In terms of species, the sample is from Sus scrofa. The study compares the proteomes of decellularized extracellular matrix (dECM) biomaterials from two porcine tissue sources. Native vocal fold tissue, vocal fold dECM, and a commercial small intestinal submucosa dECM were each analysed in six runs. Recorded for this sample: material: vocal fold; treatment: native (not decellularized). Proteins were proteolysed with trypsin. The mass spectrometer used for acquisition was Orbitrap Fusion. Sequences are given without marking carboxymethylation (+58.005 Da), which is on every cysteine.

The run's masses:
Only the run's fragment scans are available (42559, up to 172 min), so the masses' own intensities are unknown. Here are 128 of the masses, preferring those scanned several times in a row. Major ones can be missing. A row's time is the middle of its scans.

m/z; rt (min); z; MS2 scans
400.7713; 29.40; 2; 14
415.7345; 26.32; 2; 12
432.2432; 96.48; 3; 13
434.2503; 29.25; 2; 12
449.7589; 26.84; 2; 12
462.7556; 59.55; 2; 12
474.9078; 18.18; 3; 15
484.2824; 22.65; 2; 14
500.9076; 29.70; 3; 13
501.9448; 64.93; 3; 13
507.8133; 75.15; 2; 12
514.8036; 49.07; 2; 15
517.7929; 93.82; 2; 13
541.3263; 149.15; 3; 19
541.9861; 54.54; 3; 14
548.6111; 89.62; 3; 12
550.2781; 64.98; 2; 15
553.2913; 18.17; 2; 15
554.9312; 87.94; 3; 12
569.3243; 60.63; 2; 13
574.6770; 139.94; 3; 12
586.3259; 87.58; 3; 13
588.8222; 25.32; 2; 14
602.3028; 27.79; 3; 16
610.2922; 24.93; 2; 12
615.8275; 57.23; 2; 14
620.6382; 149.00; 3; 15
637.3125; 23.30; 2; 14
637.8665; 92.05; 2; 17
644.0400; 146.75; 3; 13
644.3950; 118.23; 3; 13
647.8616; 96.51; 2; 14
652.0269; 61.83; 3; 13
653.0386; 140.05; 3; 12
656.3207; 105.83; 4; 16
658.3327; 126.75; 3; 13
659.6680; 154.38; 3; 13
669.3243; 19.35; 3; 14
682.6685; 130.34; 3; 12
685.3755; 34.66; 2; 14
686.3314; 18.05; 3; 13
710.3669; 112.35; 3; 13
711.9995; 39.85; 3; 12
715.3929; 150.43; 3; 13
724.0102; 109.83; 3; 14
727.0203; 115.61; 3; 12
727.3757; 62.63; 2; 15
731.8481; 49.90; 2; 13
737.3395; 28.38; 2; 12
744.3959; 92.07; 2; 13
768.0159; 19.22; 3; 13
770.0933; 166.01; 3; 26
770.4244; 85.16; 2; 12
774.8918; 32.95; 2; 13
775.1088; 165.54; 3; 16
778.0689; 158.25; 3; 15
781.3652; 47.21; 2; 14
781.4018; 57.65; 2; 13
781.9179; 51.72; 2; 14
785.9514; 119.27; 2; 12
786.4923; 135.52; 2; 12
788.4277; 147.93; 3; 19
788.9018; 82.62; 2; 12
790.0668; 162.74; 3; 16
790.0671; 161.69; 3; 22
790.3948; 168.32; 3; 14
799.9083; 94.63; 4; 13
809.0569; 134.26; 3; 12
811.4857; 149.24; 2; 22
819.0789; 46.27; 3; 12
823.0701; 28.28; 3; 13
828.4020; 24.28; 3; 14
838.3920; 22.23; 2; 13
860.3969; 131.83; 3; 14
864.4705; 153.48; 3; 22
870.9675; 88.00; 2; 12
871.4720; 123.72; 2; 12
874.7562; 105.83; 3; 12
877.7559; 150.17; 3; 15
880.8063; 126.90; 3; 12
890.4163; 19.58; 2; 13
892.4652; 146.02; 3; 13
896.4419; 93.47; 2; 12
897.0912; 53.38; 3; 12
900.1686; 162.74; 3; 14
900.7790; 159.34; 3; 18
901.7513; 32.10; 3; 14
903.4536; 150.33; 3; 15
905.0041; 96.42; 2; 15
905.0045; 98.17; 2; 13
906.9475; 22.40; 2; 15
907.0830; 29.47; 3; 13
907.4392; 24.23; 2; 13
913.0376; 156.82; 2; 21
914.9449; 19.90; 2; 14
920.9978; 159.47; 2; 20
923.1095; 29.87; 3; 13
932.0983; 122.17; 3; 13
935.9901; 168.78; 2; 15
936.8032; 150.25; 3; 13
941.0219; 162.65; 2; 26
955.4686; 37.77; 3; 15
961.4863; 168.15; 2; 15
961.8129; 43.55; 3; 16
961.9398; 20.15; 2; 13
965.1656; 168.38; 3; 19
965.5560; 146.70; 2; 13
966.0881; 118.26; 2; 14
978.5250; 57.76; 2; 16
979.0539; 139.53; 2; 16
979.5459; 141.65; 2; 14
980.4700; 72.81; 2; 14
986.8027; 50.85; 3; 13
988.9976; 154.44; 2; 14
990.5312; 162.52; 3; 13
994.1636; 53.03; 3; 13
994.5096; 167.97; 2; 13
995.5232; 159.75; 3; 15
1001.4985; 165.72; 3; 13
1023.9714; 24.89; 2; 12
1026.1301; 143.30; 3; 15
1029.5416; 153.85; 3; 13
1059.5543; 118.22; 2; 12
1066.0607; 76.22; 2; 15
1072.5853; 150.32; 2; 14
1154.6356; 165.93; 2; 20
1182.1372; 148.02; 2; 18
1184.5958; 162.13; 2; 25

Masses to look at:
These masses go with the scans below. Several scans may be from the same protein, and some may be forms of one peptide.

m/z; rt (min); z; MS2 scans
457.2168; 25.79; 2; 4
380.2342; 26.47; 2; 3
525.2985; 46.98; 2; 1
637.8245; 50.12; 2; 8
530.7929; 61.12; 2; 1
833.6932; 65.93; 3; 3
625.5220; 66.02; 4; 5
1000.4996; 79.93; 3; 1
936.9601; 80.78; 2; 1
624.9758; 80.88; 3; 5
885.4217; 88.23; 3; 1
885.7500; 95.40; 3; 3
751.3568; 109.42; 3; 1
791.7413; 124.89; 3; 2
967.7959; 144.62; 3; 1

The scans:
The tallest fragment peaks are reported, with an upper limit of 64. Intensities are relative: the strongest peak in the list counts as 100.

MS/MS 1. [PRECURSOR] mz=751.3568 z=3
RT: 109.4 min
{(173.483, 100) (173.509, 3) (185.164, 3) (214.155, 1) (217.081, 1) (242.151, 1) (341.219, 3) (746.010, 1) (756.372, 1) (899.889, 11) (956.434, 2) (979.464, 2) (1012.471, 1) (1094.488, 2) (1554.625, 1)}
Peptide call: IVQIPFCGEIDCEDWIKK
Estimated confidence: very likely
Peak annotations: 185.164 = a2, 341.219 = b3, 899.889 = y14 2+, 956.434 = y15 2+, 979.464 = y7, 1094.488 = y8

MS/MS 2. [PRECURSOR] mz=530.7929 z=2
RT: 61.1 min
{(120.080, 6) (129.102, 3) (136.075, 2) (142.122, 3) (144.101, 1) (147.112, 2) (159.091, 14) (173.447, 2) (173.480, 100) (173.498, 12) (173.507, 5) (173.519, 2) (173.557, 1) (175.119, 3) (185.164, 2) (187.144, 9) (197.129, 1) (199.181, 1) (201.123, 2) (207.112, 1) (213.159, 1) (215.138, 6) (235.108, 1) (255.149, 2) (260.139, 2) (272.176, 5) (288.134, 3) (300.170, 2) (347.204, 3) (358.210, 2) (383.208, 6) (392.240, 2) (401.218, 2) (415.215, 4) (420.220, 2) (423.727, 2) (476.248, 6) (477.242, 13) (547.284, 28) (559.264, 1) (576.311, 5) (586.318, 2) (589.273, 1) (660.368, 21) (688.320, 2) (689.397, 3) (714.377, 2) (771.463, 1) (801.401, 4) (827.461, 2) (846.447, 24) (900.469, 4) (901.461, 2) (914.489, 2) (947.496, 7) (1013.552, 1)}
Peptide call: ITWLAETAR
Estimated confidence: near certain
Peak annotations: 159.091 = immonium W, 175.119 = y1, 187.144 = a2, 197.129 = b2-H2O, 215.138 = b2, 347.204 = y3, 383.208 = b3-H2O, 401.218 = b3, 415.215 = y7-NH3 2+, 423.727 = y7 2+, 476.248 = y4, 547.284 = y5, 660.368 = y6, 714.377 = b6, 846.447 = y7, 947.496 = y8
Probably co-isolated: KSDIDEIVLVGGSTR (3+), giving 420.220 = y4, 477.242 = y5, 576.311 = y6, 689.397 = y7, 801.401 = b7, 900.469 = b8, 1013.552 = b9

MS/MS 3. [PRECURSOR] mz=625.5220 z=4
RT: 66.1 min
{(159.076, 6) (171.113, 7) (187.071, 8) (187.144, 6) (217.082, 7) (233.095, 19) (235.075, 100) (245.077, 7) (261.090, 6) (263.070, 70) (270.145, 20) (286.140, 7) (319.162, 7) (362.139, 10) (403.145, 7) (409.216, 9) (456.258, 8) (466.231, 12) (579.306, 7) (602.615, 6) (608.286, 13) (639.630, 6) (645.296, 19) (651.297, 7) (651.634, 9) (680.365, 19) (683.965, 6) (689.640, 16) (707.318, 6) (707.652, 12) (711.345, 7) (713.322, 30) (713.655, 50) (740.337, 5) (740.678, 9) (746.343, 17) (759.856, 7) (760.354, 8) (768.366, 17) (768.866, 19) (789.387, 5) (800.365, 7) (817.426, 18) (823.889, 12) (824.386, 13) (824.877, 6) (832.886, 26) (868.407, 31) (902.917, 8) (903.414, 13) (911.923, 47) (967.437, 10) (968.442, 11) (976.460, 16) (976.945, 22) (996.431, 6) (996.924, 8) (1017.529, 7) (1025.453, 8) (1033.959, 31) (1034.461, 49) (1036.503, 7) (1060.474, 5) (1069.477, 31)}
Peptide call: TCVADESAENCDKSIHTLFGDK
Estimated confidence: toss-up
Lower-ranked matches: TCVADESAENCDKSLHTLFGDK (toss-up)
Peak annotations, taking the likeliest candidate: 159.076 = internal SA, 171.113 = internal VA, 187.071 = internal AD, 217.082 = internal ES, 233.095 = internal CV-CO, 235.075 = a2, 245.077 = internal DE, 261.090 = internal CV, 263.070 = b2, 286.140 = internal VAD, 319.162 = y3, 362.139 = b3, 403.145 = internal ADES, 409.216 = y7 2+, 466.231 = y4, 608.286 = y16 3+, 651.297 = y17 3+, 651.634 = y17 3+ isotope, 680.365 = y6, 689.640 = y18 3+, 711.345 = y12 2+, 713.322 = y19 3+, 713.655 = y19 3+ isotope, 746.343 = y20 3+, 759.856 = y13-NH3 2+, 760.354 = y13-NH3 2+ isotope, 768.366 = y13 2+, 768.866 = y13 2+ isotope, 817.426 = y7, 823.889 = y14-H2O 2+, 824.386 = y14-H2O 2+ isotope, 832.886 = y14 2+, 868.407 = y15 2+, 902.917 = y16-H2O 2+, 903.414 = y16-NH3 2+, 911.923 = y16 2+, 967.437 = y17-H2O 2+, 1025.453 = y18-NH3 2+, 1033.959 = y18 2+, 1034.461 = y18 2+ isotope, 1060.474 = y19-H2O 2+, 1069.477 = y19 2+

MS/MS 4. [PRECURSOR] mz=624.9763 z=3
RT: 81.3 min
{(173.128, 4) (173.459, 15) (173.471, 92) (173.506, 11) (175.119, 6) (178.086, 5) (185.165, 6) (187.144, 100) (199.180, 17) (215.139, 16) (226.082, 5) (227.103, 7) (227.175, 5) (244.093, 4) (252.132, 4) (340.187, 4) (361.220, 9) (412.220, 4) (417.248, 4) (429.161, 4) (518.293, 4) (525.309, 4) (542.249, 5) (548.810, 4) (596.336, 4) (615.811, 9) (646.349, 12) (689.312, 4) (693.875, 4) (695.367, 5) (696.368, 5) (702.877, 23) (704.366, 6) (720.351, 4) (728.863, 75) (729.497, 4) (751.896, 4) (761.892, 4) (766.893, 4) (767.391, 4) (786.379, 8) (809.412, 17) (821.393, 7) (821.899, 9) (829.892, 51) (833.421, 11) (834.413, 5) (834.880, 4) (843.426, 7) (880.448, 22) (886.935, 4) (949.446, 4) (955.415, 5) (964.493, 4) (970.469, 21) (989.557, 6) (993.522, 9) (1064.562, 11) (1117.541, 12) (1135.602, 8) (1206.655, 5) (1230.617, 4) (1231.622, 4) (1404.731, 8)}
Peptide call: TLSDPELFHEWTGNVK
Estimated confidence: near certain
Peak annotations: 187.144 = a2, 215.139 = b2, 227.103 = internal PE, 340.187 = internal PEL, 417.248 = y4, 429.161 = internal SDPE, 518.293 = y5, 615.811 = y10 2+, 704.366 = y6, 720.351 = y12-NH3 2+, 728.863 = y12 2+, 786.379 = y13 2+, 821.393 = y14-NH3 2+, 821.899 = y14-NH3 2+ isotope, 829.892 = y14 2+, 833.421 = y7, 970.469 = y8, 1117.541 = y9, 1230.617 = y10, 1231.622 = y10 isotope

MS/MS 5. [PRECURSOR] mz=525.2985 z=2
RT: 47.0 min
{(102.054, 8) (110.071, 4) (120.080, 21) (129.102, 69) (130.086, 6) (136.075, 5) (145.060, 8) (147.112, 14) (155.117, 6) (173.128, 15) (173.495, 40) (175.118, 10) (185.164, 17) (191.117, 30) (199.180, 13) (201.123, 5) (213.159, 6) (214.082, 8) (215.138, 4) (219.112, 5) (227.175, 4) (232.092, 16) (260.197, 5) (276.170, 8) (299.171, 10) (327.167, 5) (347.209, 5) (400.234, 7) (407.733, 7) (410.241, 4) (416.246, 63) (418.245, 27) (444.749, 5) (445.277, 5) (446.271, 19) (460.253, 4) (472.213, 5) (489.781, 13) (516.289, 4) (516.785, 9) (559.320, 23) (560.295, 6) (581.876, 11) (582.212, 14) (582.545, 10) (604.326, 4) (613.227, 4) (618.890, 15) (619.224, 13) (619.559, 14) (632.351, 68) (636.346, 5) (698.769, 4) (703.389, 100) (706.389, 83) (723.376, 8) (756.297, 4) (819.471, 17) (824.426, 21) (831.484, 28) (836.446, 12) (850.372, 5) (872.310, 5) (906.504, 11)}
Peptide call: AFKAWSLAR
Estimated confidence: near certain
Peak annotations: 120.080 = immonium F, 173.128 = internal SL-CO, 175.118 = y1, 191.117 = a2, 201.123 = internal SL, 219.112 = b2, 276.170 = internal FK, 347.209 = b3, 400.234 = b4-H2O, 407.733 = y7-NH3 2+, 416.246 = y7 2+, 418.245 = b4, 446.271 = y4, 489.781 = y8 2+, 516.289 = precursor-H2O 2+, 516.785 = precursor-NH3 2+, 604.326 = b5, 632.351 = y5, 703.389 = y6, 831.484 = y7

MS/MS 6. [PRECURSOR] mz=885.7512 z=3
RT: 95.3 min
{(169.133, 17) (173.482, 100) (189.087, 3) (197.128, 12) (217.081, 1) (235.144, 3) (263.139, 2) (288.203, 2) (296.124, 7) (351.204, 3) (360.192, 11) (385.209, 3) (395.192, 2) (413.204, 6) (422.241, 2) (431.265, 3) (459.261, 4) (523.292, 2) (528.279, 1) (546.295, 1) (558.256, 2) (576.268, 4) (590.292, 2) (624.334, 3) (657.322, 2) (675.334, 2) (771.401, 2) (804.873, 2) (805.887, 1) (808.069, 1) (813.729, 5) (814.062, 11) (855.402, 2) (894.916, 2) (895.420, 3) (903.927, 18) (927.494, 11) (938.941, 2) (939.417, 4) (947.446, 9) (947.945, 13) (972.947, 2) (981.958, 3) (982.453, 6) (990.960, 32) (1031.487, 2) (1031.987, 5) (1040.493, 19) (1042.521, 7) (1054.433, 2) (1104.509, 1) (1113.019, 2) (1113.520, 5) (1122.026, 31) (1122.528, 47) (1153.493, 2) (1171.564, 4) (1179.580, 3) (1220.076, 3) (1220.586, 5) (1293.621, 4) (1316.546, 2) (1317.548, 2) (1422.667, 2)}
Peptide call: DTPVYVSSPTWENHN[Deamidated]GVFTTAGFK
Estimated confidence: near certain
Peak annotations: 169.133 = internal PV-CO, 189.087 = a2, 197.128 = internal PV, 217.081 = b2, 235.144 = internal VY-CO, 263.139 = internal VY, 296.124 = b3-H2O, 351.204 = y3, 360.192 = internal PVY, 385.209 = a4, 395.192 = b4-H2O, 413.204 = b4, 422.241 = y4, 459.261 = internal PVYV, 523.292 = y5, 546.295 = internal PVYVS, 558.256 = b5-H2O, 576.268 = b5, 590.292 = y11 2+, 624.334 = y6, 657.322 = b6-H2O, 675.334 = b6, 771.401 = y7, 804.873 = y14 2+, 813.729 = y22 3+, 814.062 = y22 3+ isotope, 855.402 = y15 2+, 894.916 = y16-H2O 2+, 895.420 = y16-NH3 2+, 903.927 = y16 2+, 927.494 = y9, 938.941 = y17-NH3 2+, 947.446 = y17 2+, 947.945 = y17 2+ isotope, 981.958 = y18-H2O 2+, 982.453 = y18-NH3 2+, 990.960 = y18 2+, 1031.487 = y19-H2O 2+, 1031.987 = y19-NH3 2+, 1040.493 = y19 2+, 1042.521 = y10, 1113.019 = y20-H2O 2+, 1113.520 = y20-NH3 2+, 1122.026 = y20 2+, 1122.528 = y20 2+ isotope, 1171.564 = y21 2+, 1179.580 = y11, 1220.076 = y22 2+, 1220.586 = y22 2+ isotope, 1293.621 = y12, 1422.667 = y13

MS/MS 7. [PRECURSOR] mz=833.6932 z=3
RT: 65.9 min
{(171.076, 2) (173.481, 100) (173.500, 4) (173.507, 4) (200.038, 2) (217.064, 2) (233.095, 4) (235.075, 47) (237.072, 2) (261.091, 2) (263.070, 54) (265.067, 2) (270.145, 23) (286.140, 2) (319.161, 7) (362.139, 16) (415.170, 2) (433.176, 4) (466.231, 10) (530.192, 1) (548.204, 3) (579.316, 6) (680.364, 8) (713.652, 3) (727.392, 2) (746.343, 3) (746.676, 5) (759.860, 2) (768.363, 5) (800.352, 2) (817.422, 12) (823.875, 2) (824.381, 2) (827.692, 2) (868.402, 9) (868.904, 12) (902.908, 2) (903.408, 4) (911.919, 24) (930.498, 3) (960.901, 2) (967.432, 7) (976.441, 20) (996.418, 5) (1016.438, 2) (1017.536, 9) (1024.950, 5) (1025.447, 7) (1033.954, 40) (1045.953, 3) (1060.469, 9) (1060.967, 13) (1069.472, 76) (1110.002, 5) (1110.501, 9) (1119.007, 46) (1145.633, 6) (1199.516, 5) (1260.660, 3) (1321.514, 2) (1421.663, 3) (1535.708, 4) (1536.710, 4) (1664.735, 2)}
Peptide call: TCVADESAENCDKSIHTLFGDK
Estimated confidence: toss-up
Lower-ranked matches: TCVADESAENCDKSLHTLFGDK (toss-up)
Peak annotations, taking the likeliest candidate: 233.095 = internal CV-CO, 235.075 = a2, 261.091 = internal CV, 263.070 = b2, 286.140 = internal VAD, 319.161 = y3, 362.139 = b3, 415.170 = b4-H2O, 433.176 = b4, 466.231 = y4, 530.192 = b5-H2O, 548.204 = b5, 579.316 = y5, 680.364 = y6, 746.343 = y20 3+, 746.676 = y20 3+ isotope, 768.363 = y13 2+, 817.422 = y7, 823.875 = y14-H2O 2+, 824.381 = y14-H2O 2+ isotope, 827.692 = precursor-H2O 3+, 868.402 = y15 2+, 868.904 = y15 2+ isotope, 902.908 = y16-H2O 2+, 903.408 = y16-NH3 2+, 911.919 = y16 2+, 930.498 = y8, 967.432 = y17-H2O 2+, 976.441 = y17 2+, 1017.536 = y9, 1024.950 = y18-H2O 2+, 1025.447 = y18-NH3 2+, 1033.954 = y18 2+, 1060.469 = y19-H2O 2+, 1060.967 = y19-NH3 2+, 1069.472 = y19 2+, 1110.002 = y20-H2O 2+, 1110.501 = y20-NH3 2+, 1119.007 = y20 2+, 1145.633 = y10, 1199.516 = y21 2+, 1260.660 = y11, 1421.663 = y12, 1535.708 = y13, 1536.710 = y13 isotope

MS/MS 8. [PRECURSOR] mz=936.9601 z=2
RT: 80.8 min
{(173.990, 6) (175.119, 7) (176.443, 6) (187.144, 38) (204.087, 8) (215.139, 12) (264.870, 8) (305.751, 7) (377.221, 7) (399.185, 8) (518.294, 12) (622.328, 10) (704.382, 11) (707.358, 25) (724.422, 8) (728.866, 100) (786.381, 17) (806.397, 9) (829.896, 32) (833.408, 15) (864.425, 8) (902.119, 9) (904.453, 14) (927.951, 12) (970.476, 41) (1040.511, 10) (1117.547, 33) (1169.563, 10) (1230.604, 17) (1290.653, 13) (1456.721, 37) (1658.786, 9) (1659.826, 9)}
The same neutral mass as scan 4, in a different charge state. Shared peaks include scan 4's y5, y6, y7, y8, y9, y12 2+, y13 2+ and y14 2+.
Peptide call: TLSDPELFHEWTGNVK
Estimated confidence: near certain
Peak annotations: 187.144 = a2, 215.139 = b2, 399.185 = b4-H2O, 518.294 = y5, 704.382 = y6, 728.866 = y12 2+, 786.381 = y13 2+, 829.896 = y14 2+, 833.408 = y7, 927.951 = precursor-H2O 2+, 970.476 = y8, 1040.511 = b9, 1117.547 = y9, 1169.563 = b10, 1456.721 = y12, 1658.786 = y14

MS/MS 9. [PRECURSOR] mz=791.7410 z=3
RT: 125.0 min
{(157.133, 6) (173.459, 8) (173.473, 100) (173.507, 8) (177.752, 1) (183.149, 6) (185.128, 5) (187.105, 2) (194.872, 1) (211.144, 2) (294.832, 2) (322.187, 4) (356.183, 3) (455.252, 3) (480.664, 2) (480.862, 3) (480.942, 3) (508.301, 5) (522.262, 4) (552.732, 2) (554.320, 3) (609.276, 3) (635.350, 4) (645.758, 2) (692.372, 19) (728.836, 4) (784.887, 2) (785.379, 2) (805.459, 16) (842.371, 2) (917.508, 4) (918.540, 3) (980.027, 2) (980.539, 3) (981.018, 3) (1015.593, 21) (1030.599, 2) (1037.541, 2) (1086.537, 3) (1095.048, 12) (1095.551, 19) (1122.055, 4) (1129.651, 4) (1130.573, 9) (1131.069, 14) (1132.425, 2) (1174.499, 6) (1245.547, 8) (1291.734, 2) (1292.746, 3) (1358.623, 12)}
Peptide call: IAN[Deamidated]DSSLNHEYLPILGLAEFR
Estimated confidence: very likely
Peak annotations: 157.133 = a2, 185.128 = b2, 322.187 = y2, 508.301 = y9 2+, 522.262 = y4, 635.350 = y5, 692.372 = y6, 784.887 = b14 2+, 805.459 = y7, 918.540 = y8, 980.027 = y17 2+, 1015.593 = y9, 1037.541 = y18 2+, 1086.537 = y19-NH3 2+, 1095.048 = y19 2+, 1095.551 = y19 2+ isotope, 1122.055 = y20-NH3 2+, 1130.573 = y20 2+, 1131.069 = y20 2+ isotope, 1245.547 = b11, 1291.734 = y11, 1292.746 = y11 isotope, 1358.623 = b12

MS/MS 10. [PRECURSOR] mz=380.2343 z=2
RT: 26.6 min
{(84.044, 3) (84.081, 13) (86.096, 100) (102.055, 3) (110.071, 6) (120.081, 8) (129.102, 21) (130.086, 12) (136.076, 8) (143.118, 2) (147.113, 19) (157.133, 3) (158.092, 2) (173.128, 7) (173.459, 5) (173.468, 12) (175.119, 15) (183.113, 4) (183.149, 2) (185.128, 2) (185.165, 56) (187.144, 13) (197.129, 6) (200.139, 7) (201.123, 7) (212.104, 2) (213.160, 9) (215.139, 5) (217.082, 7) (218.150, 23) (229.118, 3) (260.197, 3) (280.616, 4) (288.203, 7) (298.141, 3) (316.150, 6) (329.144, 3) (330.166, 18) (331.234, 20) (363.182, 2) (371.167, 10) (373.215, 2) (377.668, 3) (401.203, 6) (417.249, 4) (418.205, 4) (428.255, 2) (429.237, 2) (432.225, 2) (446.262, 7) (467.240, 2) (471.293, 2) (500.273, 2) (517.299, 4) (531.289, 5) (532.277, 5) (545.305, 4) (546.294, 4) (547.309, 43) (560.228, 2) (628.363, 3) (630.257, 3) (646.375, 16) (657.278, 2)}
Peptide call: IVTDLAK
Estimated confidence: near certain
Peak annotations: 84.081 = immonium K-NH3, 86.096 = immonium L/I, 129.102 = y1-H2O, 130.086 = y1-NH3, 147.113 = y1, 157.133 = internal LA-CO, 185.128 = internal LA, 185.165 = a2, 200.139 = y2-H2O, 201.123 = y2-NH3, 213.160 = b2, 217.082 = internal TD, 218.150 = y2, 229.118 = internal DL, 298.141 = internal VTD-H2O, 316.150 = internal VTD, 330.166 = internal TDL, 331.234 = y3, 401.203 = internal TDLA, 429.237 = b4, 446.262 = y4, 547.309 = y5, 628.363 = y6-H2O, 646.375 = y6

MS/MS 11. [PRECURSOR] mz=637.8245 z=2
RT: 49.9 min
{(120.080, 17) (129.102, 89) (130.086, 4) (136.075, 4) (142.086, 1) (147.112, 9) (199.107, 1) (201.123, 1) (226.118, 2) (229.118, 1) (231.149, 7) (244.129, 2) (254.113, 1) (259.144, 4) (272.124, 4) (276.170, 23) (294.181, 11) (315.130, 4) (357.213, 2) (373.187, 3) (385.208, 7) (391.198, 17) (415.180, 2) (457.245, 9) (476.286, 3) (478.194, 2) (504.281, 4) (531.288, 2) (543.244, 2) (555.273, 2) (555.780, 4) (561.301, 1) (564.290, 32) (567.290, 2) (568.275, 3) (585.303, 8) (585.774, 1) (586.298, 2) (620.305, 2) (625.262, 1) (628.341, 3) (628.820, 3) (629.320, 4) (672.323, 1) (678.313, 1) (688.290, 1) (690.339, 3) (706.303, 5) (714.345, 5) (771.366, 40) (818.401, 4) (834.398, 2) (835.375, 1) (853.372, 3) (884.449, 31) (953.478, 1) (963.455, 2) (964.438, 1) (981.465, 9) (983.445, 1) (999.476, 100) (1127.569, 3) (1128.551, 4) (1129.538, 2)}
Peptide call: FKDLGEQYFK
Estimated confidence: near certain
Peak annotations: 120.080 = immonium F, 129.102 = y1-H2O, 130.086 = y1-NH3, 136.075 = immonium Y, 147.112 = y1, 201.123 = internal DL-CO, 229.118 = internal DL, 244.129 = internal KD, 259.144 = b2-NH3, 276.170 = b2, 294.181 = y2, 315.130 = internal GEQ, 357.213 = internal KDL, 373.187 = b3-H2O, 391.198 = b3, 415.180 = internal DLGE, 457.245 = y3, 476.286 = a4, 478.194 = internal GEQY, 504.281 = b4, 555.780 = y9-NH3 2+, 561.301 = b5, 564.290 = y9 2+, 567.290 = y4-H2O, 568.275 = y4-NH3, 585.303 = y4, 628.820 = precursor-H2O 2+, 629.320 = precursor-H2O 2+ isotope, 690.339 = b6, 714.345 = y5, 771.366 = y6, 818.401 = b7, 884.449 = y7, 953.478 = a8, 963.455 = b8-H2O, 964.438 = b8-NH3, 981.465 = b8, 999.476 = y8, 1127.569 = y9

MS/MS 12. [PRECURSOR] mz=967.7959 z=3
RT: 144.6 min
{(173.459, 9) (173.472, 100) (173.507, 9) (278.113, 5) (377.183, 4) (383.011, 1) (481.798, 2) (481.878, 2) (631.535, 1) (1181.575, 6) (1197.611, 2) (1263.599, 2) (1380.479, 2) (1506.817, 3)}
Peptide call: YNVYPTYDFACPIVDSIEGVTHALR
Estimated confidence: toss-up
Peak annotations: 278.113 = b2, 377.183 = b3, 1181.575 = y21 2+, 1197.611 = y11, 1506.817 = y14

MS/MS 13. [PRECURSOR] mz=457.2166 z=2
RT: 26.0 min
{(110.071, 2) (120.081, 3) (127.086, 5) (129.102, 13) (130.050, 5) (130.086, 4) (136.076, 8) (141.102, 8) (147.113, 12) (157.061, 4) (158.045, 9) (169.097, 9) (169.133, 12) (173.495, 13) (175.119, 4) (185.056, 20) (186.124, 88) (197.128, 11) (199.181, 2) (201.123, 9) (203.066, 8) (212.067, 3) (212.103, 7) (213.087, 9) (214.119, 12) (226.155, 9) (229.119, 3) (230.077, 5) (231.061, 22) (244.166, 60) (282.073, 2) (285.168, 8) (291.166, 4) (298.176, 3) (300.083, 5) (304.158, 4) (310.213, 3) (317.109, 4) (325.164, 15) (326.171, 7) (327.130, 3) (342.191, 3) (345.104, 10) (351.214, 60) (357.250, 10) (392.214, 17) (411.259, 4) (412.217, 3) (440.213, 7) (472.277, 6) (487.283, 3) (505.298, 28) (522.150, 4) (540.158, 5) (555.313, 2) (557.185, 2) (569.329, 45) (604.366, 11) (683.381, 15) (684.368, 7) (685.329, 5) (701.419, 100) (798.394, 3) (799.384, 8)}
Peptide call: N[Deamidated]DNPDIPK
Estimated confidence: likely
Lower-ranked matches: NDN[Deamidated]PDIPK (long shot)
Peak annotations, taking the likeliest candidate: 129.102 = y1-H2O, 130.086 = y1-NH3, 147.113 = y1, 203.066 = a2, 226.155 = y2-H2O, 231.061 = b2, 244.166 = y2, 285.168 = y5 2+, 317.109 = a3, 326.171 = internal PDI, 327.130 = internal DNP, 342.191 = y6 2+, 345.104 = b3, 357.250 = y3, 440.213 = internal NPDI, 472.277 = y4, 540.158 = b5-NH3, 557.185 = b5, 569.329 = y5, 798.394 = y7

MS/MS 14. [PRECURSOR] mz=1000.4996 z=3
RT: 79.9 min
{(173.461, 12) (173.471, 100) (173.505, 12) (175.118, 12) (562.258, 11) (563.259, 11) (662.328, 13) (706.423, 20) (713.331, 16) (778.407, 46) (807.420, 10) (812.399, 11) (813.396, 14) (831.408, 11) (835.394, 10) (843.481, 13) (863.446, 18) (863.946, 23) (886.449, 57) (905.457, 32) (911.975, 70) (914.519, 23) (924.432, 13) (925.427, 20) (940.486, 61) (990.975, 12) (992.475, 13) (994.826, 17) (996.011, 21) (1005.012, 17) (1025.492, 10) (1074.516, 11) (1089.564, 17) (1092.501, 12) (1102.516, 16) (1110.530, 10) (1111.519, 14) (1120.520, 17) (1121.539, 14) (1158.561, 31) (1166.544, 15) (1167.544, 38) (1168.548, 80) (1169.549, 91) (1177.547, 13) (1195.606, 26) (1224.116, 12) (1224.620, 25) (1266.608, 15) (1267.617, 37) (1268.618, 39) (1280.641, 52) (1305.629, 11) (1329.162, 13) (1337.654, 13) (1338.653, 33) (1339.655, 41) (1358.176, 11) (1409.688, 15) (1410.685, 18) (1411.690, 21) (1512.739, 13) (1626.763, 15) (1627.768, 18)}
Peptide call: GLDGPP[Oxidation]GPDGLQGPP[Oxidation]GPP[Oxidation]GTSSVAHGFLITR
Estimated confidence: long shot
Peak annotations: 175.118 = y1, 706.423 = y6, 778.407 = y15 2+, 843.481 = y7, 863.446 = y17 2+, 863.946 = y17 2+ isotope, 905.457 = y28 3+, 911.975 = y18 2+, 914.519 = y8, 940.486 = y19 2+, 992.475 = b11, 994.826 = precursor-NH3 3+, 996.011 = y20-NH3 2+, 1089.564 = y22 2+, 1102.516 = b12-H2O, 1120.520 = b12, 1167.544 = b26-NH3 2+, 1177.547 = b13, 1195.606 = y24 2+, 1224.116 = y25 2+, 1224.620 = y25 2+ isotope, 1280.641 = y26 2+, 1329.162 = y27 2+

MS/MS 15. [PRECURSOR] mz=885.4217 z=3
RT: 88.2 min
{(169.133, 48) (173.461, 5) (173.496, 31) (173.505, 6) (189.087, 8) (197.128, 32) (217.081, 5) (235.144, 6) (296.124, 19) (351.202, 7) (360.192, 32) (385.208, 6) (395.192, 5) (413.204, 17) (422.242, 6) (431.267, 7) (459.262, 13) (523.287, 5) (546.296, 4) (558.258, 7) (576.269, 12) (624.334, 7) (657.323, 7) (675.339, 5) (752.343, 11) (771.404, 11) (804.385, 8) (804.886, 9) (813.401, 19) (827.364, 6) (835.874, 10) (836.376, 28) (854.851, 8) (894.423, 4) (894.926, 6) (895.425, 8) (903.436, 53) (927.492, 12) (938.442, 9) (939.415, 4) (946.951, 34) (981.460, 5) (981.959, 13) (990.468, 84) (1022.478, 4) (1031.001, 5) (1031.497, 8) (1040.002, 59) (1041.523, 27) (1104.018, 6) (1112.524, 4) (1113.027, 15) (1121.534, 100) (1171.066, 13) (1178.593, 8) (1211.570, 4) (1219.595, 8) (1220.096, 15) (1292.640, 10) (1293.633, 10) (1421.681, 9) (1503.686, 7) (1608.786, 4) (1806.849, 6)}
Relative to scan 6, the neutral mass is about 0.99 Da lighter. The peaks in common include scan 6's b5, b6, y3, y4, y5, y6, y7 and y9. Shifted by that mass, divided by the ion's charge: scan 6's y11 to 1178.593, y12 to 1292.640, y13 to 1421.681, y14 2+ to 804.385, y16 2+ to 903.436.
Peptide call: DTPVYVSSPTWENHNGVFTTAGFK
Estimated confidence: near certain
Peak annotations: 169.133 = internal PV-CO, 189.087 = a2, 197.128 = internal PV, 217.081 = b2, 296.124 = b3-H2O, 351.202 = y3, 360.192 = internal PVY, 385.208 = a4, 395.192 = b4-H2O, 413.204 = b4, 422.242 = y4, 459.262 = internal PVYV, 523.287 = y5, 546.296 = internal PVYVS, 558.258 = b5-H2O, 576.269 = b5, 624.334 = y6, 657.323 = b6-H2O, 675.339 = b6, 771.404 = y7, 804.385 = y14 2+, 804.886 = y14 2+ isotope, 813.401 = y22 3+, 894.423 = y16-H2O 2+, 894.926 = y16-NH3 2+, 895.425 = y16-NH3 2+ isotope, 903.436 = y16 2+, 927.492 = y9, 938.442 = y17-NH3 2+, 946.951 = y17 2+, 981.460 = y18-H2O 2+, 981.959 = y18-NH3 2+, 990.468 = y18 2+, 1031.001 = y19-H2O 2+, 1031.497 = y19-NH3 2+, 1040.002 = y19 2+, 1112.524 = y20-H2O 2+, 1113.027 = y20-NH3 2+, 1121.534 = y20 2+, 1171.066 = y21 2+, 1178.593 = y11, 1219.595 = y22 2+, 1220.096 = y22 2+ isotope, 1292.640 = y12, 1293.633 = y12 isotope, 1421.681 = y13

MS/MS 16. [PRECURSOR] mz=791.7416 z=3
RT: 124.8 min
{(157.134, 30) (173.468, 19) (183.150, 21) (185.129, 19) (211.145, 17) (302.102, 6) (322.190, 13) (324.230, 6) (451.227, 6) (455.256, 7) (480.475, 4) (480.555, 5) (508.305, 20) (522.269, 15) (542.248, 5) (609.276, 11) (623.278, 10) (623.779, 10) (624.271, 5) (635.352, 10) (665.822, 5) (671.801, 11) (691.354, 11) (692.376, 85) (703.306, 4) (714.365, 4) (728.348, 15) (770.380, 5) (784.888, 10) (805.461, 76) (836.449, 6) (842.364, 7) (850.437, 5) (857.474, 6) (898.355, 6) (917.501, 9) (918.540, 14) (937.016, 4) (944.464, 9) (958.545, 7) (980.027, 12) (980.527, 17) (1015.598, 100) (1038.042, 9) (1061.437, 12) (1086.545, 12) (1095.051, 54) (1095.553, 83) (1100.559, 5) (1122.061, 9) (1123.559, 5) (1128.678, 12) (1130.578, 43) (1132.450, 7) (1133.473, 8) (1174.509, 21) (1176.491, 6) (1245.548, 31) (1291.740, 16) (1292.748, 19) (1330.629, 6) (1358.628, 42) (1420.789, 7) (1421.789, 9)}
Same precursor as scan 9 and at about the same time. Shared peaks include that scan's y7, y8, y9, y9 2+, y11, y17 2+, y19 2+ and y20 2+.
Peptide call: IAN[Deamidated]DSSLNHEYLPILGLAEFR
Estimated confidence: likely
Lower-ranked matches: IANDSSLN[Deamidated]HEYLPILGLAEFR (long shot)
Peak annotations, taking the likeliest candidate: 157.134 = a2, 183.150 = internal LP-CO, 185.129 = b2, 211.145 = internal LP, 302.102 = internal AN[Deamidated]D, 322.190 = y2, 324.230 = internal LPI, 451.227 = y3, 508.305 = y9 2+, 522.269 = y4, 623.278 = b11 2+, 623.779 = b11 2+ isotope, 635.352 = y5, 692.376 = y6, 728.348 = b13 2+, 784.888 = b14 2+, 805.461 = y7, 836.449 = y14 2+, 918.540 = y8, 980.027 = y17 2+, 980.527 = y17 2+ isotope, 1015.598 = y9, 1086.545 = y19-NH3 2+, 1095.051 = y19 2+, 1095.553 = y19 2+ isotope, 1122.061 = y20-NH3 2+, 1128.678 = y10, 1130.578 = y20 2+, 1245.548 = b11, 1291.740 = y11, 1292.748 = y11 isotope, 1330.629 = a12, 1358.628 = b12, 1420.789 = y12, 1421.789 = y12 isotope

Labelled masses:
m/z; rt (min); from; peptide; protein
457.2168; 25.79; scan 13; N[Deamidated]DNPDIPK (site uncertain); ALB
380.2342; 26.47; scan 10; IVTDLAK; ALB
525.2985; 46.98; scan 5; AFKAWSLAR; ALB
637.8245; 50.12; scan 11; FKDLGEQYFK; ALB
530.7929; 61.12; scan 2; ITWLAETAR; EPRS1
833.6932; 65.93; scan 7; TCVADESAENCDKSIHTLFGDK (I or L uncertain); ALB
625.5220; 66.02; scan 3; TCVADESAENCDKSIHTLFGDK (I or L uncertain); ALB
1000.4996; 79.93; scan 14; GLDGPP[Oxidation]GPDGLQGPP[Oxidation]GPP[Oxidation]GTSSVAHGFLITR (only a guess); COL4A5, if the peptide is right
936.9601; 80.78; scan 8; TLSDPELFHEWTGNVK; GOT1
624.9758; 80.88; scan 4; TLSDPELFHEWTGNVK; GOT1
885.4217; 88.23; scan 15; DTPVYVSSPTWENHNGVFTTAGFK; GOT1
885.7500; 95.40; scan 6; DTPVYVSSPTWENHN[Deamidated]GVFTTAGFK; GOT1
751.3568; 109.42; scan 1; IVQIPFCGEIDCEDWIKK; EPRS1
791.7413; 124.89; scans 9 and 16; IAN[Deamidated]DSSLNHEYLPILGLAEFR; GOT1
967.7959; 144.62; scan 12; YNVYPTYDFACPIVDSIEGVTHALR (uncertain); EPRS1, if the peptide is right

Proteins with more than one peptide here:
- Scans 1 and 2: 2 peptides of Bifunctional glutamate/proline--tRNA ligase (EPRS1, A0A8D1MZQ5). These scans cover residues 639-647 and 1474-1491 of its 1544 residues. Scan 12 may belong here too.
- Scans 3, 5, 7, 10, 11 and 13: 5 peptides of Albumin (ALB, P08835). These scans cover residues 35-44, 76-97, 131-138, 233-241 and 257-263 of its 607 residues.
- Scans 4, 6, 8, 9, 15 and 16: 3 peptides of Aspartate aminotransferase, cytoplasmic (GOT1, P00503). These scans cover residues 61-81, 131-154 and 310-325 of its 413 residues.